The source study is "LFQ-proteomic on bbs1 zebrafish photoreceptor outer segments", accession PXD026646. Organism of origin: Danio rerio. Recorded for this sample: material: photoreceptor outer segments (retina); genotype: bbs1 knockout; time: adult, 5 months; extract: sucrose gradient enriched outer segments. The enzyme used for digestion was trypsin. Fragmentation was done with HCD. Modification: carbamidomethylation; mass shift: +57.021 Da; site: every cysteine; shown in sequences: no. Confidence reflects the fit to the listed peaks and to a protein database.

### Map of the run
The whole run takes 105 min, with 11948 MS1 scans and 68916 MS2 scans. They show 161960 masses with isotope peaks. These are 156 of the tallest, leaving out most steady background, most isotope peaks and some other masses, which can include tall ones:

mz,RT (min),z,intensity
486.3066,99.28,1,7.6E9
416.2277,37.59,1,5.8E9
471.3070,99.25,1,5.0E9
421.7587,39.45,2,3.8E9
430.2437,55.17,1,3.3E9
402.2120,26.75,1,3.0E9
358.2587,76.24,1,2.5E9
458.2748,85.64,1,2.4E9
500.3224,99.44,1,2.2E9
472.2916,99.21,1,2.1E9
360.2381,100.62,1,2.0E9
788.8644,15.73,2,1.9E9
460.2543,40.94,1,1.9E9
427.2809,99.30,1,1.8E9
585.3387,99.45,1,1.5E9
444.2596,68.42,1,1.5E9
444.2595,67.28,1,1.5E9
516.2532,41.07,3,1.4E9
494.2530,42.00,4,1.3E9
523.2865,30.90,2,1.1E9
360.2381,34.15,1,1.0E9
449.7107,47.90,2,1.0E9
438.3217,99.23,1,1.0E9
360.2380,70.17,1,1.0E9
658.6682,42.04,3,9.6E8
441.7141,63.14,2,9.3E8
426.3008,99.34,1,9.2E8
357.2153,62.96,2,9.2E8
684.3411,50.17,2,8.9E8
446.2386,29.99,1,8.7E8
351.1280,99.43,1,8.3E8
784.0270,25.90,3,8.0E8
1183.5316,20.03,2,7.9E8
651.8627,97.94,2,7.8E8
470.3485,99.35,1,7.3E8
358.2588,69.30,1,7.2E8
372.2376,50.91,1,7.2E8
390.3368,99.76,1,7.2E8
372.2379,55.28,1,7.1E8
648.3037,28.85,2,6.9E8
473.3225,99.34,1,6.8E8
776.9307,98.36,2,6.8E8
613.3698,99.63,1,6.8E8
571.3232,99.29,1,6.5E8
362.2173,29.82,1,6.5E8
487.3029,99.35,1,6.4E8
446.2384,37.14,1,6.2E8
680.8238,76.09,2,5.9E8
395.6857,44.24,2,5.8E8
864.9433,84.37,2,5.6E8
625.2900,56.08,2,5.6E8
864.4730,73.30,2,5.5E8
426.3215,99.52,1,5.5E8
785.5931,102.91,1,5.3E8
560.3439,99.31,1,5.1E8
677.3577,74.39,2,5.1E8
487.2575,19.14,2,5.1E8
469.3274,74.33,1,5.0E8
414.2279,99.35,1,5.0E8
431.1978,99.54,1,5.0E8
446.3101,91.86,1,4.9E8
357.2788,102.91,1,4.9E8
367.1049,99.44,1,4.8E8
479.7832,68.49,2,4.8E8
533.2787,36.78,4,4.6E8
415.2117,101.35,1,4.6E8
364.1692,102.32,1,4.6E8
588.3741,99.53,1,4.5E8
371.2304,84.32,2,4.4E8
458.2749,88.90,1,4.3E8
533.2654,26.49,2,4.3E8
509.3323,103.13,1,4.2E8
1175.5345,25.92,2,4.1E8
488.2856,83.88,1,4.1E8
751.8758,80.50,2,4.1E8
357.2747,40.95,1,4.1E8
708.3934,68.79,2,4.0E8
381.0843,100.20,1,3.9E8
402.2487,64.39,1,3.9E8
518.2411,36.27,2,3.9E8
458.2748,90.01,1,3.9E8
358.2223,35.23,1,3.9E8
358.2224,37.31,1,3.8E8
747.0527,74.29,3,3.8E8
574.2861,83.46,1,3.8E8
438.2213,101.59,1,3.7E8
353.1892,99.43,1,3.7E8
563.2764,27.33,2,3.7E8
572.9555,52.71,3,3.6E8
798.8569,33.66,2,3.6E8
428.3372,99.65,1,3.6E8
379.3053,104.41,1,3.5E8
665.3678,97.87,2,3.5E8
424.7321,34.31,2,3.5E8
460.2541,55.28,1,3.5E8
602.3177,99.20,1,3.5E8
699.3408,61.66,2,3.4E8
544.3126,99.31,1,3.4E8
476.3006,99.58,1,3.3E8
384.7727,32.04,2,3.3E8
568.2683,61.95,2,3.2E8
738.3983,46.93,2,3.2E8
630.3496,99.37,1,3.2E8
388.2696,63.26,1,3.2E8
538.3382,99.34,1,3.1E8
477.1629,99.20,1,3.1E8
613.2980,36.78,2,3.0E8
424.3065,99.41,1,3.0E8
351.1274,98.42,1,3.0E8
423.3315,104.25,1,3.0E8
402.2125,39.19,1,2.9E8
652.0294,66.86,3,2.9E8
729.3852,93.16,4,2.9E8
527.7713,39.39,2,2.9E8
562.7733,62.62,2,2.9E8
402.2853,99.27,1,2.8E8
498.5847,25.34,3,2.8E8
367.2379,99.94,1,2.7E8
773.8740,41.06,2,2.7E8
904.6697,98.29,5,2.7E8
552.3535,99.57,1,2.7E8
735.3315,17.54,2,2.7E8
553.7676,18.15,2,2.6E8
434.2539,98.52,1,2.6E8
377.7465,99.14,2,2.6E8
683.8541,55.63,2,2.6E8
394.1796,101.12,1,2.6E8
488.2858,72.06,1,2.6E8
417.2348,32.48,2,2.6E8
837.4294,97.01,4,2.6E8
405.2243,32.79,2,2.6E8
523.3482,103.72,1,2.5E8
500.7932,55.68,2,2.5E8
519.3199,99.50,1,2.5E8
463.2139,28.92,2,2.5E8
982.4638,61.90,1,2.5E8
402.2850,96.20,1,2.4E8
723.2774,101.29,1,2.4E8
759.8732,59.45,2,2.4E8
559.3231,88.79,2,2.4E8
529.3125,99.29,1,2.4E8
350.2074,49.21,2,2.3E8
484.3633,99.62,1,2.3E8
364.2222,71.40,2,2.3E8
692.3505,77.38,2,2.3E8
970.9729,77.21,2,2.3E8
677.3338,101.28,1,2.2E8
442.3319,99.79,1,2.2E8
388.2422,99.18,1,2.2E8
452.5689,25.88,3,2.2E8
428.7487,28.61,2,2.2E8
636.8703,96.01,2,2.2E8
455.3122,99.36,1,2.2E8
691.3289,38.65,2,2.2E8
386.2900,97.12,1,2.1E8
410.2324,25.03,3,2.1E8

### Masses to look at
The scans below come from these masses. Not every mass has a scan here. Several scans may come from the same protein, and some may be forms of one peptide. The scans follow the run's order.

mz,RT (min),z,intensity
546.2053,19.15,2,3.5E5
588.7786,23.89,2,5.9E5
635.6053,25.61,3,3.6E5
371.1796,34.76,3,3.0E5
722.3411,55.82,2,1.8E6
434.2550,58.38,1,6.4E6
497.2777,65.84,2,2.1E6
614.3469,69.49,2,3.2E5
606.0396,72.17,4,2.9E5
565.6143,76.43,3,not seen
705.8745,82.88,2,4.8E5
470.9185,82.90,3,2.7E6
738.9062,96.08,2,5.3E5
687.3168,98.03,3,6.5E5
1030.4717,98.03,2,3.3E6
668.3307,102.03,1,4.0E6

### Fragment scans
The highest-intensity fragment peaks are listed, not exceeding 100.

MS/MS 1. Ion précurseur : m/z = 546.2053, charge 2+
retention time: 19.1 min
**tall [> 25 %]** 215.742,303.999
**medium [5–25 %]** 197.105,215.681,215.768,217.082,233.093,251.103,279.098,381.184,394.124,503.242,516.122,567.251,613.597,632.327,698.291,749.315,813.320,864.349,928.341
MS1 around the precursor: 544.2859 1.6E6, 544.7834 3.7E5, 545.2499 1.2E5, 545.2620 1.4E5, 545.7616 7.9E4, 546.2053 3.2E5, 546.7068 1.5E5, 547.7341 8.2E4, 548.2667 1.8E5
Peak annotations: y_3 +SM(ox)K 381.184, y_5 +AD 567.251, y_6 +M 698.291, y_7 +D 813.320, y_8 +D 928.341, b_2 +YD 279.098, b_3 +D 394.124, y_7-CH4SO 749.315, y_8-CH4SO 864.349, a_2 251.103
Potential peptides:
1. YDDMADSM(ox)K, probability 0.99
Protein: 14-3-3 protein zeta/delta (ywhaz, B8JLJ3)

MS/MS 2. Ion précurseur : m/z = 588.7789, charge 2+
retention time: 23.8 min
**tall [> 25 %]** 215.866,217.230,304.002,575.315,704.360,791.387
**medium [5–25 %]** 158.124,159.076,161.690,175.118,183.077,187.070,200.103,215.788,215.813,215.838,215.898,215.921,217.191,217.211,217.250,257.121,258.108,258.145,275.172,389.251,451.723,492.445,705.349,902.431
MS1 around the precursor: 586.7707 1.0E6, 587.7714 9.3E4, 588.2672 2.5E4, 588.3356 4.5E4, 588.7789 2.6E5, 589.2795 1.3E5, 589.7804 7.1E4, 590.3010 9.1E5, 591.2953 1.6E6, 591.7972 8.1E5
Peak annotations: y_1 +R 175.118, y_3 +LT 389.251, y_5 +AD 575.315, y_6 +E 704.360, y_7 +S 791.387, b_2 +AD 187.070, b_3 +A 258.108, y_8-NH3 902.431, a_2 159.076
Potential peptides:
1. ADAQSEADLTR, probability 0.99
Protein: ADP-dependent glucokinase isoform X1 (adpgk, A0AC58IVE4)

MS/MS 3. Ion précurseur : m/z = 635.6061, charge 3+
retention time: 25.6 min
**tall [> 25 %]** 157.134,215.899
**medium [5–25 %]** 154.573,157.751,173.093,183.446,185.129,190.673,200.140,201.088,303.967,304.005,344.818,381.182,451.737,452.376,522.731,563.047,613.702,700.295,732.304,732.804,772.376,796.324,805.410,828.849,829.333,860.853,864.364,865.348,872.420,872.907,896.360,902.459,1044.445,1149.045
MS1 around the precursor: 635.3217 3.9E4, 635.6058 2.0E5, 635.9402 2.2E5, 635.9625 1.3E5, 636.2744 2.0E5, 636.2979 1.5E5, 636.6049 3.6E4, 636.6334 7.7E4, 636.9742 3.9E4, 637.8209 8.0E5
Peak annotations: y_3 +SM(ox)K 381.182, y_12^2 732.304, y_13^2 +Q 796.324, y_14^2 +E 860.853, y_15^2 +A 896.360, b_2 +LA 185.129, y_12-CH4SO^2 700.295, y_14-CH4SO^2 828.849, y_15-CH4SO^2 864.364, a_2 157.134, y_12^2 isotope 732.804
Potential peptides:
1. LAEQAERYDDM(ox)ADSM(ox)K, probability 0.90
Protein: 14-3-3 protein zeta/delta (ywhaz, B8JLJ3)

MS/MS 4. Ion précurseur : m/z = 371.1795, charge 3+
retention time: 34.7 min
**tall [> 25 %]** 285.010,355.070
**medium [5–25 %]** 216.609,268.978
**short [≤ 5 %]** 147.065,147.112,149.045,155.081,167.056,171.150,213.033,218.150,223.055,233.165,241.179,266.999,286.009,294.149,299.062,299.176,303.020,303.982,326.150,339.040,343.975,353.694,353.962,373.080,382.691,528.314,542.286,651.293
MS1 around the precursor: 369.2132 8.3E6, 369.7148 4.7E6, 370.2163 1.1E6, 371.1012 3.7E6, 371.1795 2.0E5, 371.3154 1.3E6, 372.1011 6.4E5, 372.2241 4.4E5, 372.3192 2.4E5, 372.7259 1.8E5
Peak annotations: y_1 +K 147.112, y_5 651.293, y_5^2 326.150, y_6^2 +I 382.691, y_5-CH4SO^2 294.149
Potential peptides:
1. EAFIHYM(ox)GK, probability 0.90
Protein: ADP-dependent glucokinase isoform X1 (adpgk, A0AC58IVE4)

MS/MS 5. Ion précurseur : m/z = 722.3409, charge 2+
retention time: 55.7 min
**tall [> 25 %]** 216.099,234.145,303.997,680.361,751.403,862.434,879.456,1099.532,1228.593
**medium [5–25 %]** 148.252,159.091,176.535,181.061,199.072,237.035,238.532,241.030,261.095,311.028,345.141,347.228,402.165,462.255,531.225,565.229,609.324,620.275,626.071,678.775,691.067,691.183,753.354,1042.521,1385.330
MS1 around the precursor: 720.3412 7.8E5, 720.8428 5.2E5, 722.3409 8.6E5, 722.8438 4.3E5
Peak annotations: y_2 +SK 234.145, y_3 +I 347.228, y_4 +D 462.255, y_5 +F 609.324, y_6 +A 680.361, y_7 +A 751.403, y_8 +Q 879.456, y_9 +Y 1042.521, y_10 +G 1099.532, y_11 +E 1228.593, b_2 +SQ 216.099, b_3 +E 345.141, b_4 +G 402.165, b_5 +Y 565.229, y_8-NH3 862.434, b_2-NH3 199.072
Potential peptides:
1. SQEGYQAAFDISK, probability 0.99
Protein: 14-3-3 protein zeta/delta (ywhaz, B8JLJ3)

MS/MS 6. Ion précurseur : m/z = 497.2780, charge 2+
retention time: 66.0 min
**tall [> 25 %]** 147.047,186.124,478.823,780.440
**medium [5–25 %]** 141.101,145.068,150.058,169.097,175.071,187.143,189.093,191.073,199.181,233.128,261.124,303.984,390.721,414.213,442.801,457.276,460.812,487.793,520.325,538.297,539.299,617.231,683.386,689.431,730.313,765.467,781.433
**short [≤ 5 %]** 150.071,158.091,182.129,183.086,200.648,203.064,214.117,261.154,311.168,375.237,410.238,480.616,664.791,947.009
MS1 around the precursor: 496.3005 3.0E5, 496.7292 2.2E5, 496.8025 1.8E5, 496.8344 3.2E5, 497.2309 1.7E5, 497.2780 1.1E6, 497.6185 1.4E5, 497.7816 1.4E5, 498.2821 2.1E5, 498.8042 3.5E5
Peak annotations: y_4 520.325, y_5 +Y 683.386, y_6 +P 780.440, y_6^2 390.721, b_2 +NV 214.117, b_3 +P 311.168, y_1-NH3 158.091, a_2 186.124
Potential peptides:
1. NVPYVFVR, probability 0.30
Protein: NHP2-like protein 1 (snu13b, Q7ZV23), if the peptide is right

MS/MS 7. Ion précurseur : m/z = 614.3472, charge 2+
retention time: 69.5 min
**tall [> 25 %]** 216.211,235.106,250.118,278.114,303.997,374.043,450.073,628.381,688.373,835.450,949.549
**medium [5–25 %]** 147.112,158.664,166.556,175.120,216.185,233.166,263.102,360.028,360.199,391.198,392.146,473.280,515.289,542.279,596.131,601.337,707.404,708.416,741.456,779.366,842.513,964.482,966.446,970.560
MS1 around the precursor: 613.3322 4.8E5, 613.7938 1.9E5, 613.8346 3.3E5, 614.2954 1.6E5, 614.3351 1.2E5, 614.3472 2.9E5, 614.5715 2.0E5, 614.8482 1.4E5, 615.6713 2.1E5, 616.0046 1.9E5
Peak annotations: y_1 +R 175.120, y_5 515.289, y_6 +I 628.381, y_7 +L 741.456, y_8 +T 842.513, y_9 +Q 970.560
Potential peptides:
1. AWQTLITAPAR, probability 0.90
Protein: ADP-dependent glucokinase isoform X1 (adpgk, A0AC58IVE4)

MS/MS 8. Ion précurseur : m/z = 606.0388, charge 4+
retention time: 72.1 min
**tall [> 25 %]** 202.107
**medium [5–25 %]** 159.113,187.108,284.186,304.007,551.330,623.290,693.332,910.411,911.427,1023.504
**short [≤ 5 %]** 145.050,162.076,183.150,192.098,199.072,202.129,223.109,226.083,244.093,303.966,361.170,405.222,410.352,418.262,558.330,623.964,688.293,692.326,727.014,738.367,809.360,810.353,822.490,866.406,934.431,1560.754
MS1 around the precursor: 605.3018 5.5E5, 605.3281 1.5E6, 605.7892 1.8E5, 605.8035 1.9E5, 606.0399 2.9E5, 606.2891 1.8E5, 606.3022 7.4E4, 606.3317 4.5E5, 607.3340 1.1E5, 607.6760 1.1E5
Peak annotations: y_11^2 688.293, y_13^2 +EL 809.360, y_15^2 +HL 934.431, y_15^3 623.290, y_17^3 +PI 693.332, b_2 +NE 244.093, b_2-H2O 226.083
Potential peptides:
1. NEVPIHLELASMTDRDYM(ox)NR as its M+1 isotope, probability 0.40
2. NEVPIHLELASM(ox)TDRDYMNR as its M+1 isotope, probability 0.35
Positional isomers that this scan does not fully resolve.
Protein: ADP-dependent glucokinase isoform X1 (adpgk, A0AC58IVE4), if the peptide is right

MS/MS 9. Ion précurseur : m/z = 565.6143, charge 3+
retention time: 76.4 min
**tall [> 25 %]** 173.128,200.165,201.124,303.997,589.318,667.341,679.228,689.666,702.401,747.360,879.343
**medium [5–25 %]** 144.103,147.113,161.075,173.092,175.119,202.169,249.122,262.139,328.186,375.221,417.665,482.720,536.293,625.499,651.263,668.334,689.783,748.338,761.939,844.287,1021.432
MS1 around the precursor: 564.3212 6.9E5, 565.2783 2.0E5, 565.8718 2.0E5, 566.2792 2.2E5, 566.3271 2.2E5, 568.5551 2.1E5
Peak annotations: no assignments
Potential peptides: no peptide assigned

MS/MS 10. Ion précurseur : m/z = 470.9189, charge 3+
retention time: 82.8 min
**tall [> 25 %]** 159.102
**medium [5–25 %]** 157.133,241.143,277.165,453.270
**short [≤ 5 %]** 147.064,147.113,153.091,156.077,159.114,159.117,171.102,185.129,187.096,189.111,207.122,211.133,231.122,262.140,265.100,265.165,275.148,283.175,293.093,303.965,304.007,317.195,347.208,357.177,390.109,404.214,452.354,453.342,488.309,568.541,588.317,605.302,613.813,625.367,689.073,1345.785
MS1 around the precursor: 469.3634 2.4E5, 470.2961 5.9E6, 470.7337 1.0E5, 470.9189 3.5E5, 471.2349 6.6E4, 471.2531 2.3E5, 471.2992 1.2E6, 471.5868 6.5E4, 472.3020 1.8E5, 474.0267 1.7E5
Peak annotations: y_1 +K 147.113, y_2 +D 262.140, y_4 +LL 488.309, y_5 +H 625.367, y_10^2 613.813, b_2 +AI 185.129, y_10-NH3^2 605.302, a_2 157.133
Potential peptides:
1. AICNDVLHLLDK, probability 0.90
Protein: 14-3-3 protein zeta/delta (ywhaz, B8JLJ3)

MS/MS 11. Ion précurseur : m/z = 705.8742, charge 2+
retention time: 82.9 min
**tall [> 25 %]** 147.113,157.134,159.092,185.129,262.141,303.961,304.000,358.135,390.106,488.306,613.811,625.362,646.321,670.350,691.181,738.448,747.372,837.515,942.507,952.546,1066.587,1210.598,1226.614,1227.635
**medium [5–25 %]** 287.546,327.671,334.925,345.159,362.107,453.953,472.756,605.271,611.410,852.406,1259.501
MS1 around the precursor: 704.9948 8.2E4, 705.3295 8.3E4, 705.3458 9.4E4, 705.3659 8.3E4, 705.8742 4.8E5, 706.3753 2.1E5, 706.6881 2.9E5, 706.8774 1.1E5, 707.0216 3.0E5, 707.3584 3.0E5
Same neutral mass as scan 10, in a different charge state and at about the same time. The peaks in common include scan 10's b_2, y_1, y_2, y_4, y_5 and y_10^2.
Peak annotations: y_1 +K 147.113, y_2 +D 262.141, y_4 +LL 488.306, y_5 +H 625.362, y_6 +L 738.448, y_7 +V 837.515, y_8 +D 952.546, y_9 +N 1066.587, y_10 +C 1226.614, y_10^2 613.811, y_11^2 +I 670.350, b_2 +AI 185.129, b_3 +C 345.159, a_2 157.134, CND internal 390.106
Potential peptides:
1. AICNDVLHLLDK, probability 0.99
Protein: 14-3-3 protein zeta/delta (ywhaz, B8JLJ3)

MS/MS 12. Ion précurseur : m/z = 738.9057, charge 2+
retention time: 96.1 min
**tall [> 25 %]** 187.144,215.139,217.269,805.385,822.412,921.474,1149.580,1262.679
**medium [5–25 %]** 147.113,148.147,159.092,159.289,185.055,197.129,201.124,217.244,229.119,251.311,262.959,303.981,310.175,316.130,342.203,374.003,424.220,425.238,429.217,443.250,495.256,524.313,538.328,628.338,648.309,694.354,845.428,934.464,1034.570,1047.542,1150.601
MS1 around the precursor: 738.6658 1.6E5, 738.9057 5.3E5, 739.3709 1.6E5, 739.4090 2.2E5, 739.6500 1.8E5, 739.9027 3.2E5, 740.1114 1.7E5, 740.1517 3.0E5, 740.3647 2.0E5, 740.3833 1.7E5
Peak annotations: y_1 +K 147.113, y_2 +Y 310.175, y_3 +N 424.220, y_4 +A 495.256, y_6 +QA 694.354, y_7 +Q 822.412, y_8 +V 921.474, y_9 +L 1034.570, y_10 +D 1149.580, y_11 +L 1262.679, b_2 +TI 215.139, b_4 +LD 443.250, y_7-NH3 805.385, b_2-H2O 197.129, b_4-H2O 425.238, b_5-H2O 538.328, b_11-NH3 1150.601, a_2 187.144, LD-CO internal 201.124, LD internal 229.119, ILD internal 342.203
Potential peptides:
1. TILDLVQQAANYK, probability 0.99
Protein: a variant or close relative of NHP2-like protein 1 (snu13b, Q7ZV23)

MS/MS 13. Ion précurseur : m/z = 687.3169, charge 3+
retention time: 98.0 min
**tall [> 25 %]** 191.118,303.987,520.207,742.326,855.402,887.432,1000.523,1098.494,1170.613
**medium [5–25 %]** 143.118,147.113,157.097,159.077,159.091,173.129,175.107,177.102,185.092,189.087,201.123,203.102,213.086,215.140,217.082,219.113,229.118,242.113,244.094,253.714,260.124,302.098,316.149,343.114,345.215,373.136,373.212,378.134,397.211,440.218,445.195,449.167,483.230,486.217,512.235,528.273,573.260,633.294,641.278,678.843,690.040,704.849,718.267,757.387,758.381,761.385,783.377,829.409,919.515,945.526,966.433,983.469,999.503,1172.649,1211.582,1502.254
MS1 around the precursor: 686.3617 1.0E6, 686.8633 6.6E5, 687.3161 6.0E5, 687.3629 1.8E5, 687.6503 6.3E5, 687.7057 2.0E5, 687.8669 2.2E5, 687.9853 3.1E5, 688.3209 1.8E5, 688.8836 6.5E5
Peak annotations: y_1 +K 147.113, y_3 +SY 397.211, y_4 +D 512.235, y_5 +E 641.278, y_6 +T 742.326, y_7 +L 855.402, y_8 +Q 983.469, y_9 +D 1098.494, y_10 +L 1211.582, b_2 +AF 219.113, b_4 +DD 449.167, b_5 +A 520.207, b_6 +I 633.294, y_8-NH3 966.433, y_8-H2O^2 483.230, a_2 191.118, DDA internal 302.098, SELD internal 445.195, ELDQ internal 486.217
Potential peptides:
1. AFDDAISELDQLTEDSYK, probability 0.99
Protein: 14-3-3 protein zeta/delta (ywhaz, B8JLJ3)

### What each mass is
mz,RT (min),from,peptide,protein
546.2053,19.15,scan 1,YDDMADSM(ox)K,ywhaz
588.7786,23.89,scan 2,ADAQSEADLTR,adpgk
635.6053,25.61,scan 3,LAEQAERYDDM(ox)ADSM(ox)K,ywhaz
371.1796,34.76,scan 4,EAFIHYM(ox)GK,adpgk
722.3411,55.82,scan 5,SQEGYQAAFDISK,ywhaz
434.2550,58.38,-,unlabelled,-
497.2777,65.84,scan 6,NVPYVFVR (only a guess),"snu13b, if the peptide is right"
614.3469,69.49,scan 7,AWQTLITAPAR,adpgk
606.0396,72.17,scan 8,NEVPIHLELASMTDRDYM(ox)NR as its M+1 isotope (only a guess),"adpgk, if the peptide is right"
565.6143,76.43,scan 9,unlabelled,-
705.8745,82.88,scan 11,AICNDVLHLLDK,ywhaz
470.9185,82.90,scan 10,AICNDVLHLLDK,ywhaz
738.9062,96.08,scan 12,TILDLVQQAANYK,a variant or close relative of snu13b
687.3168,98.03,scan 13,AFDDAISELDQLTEDSYK,ywhaz
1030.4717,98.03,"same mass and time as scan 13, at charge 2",AFDDAISELDQLTEDSYK,ywhaz
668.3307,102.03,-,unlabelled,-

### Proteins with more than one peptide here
- Scans 1, 3, 5, 10, 11 and 13: 5 peptides of 14-3-3 protein zeta/delta (ywhaz, B8JLJ3). These scans cover residues 12-27, 91-102, 144-156 and 194-211 of its 244 residues.
- Scans 2, 4 and 7: 3 peptides of ADP-dependent glucokinase isoform X1 (adpgk, A0AC58IVE4). These scans cover residues 60-70, 117-125 and 369-379 of its 498 residues. Scan 8 may belong here too.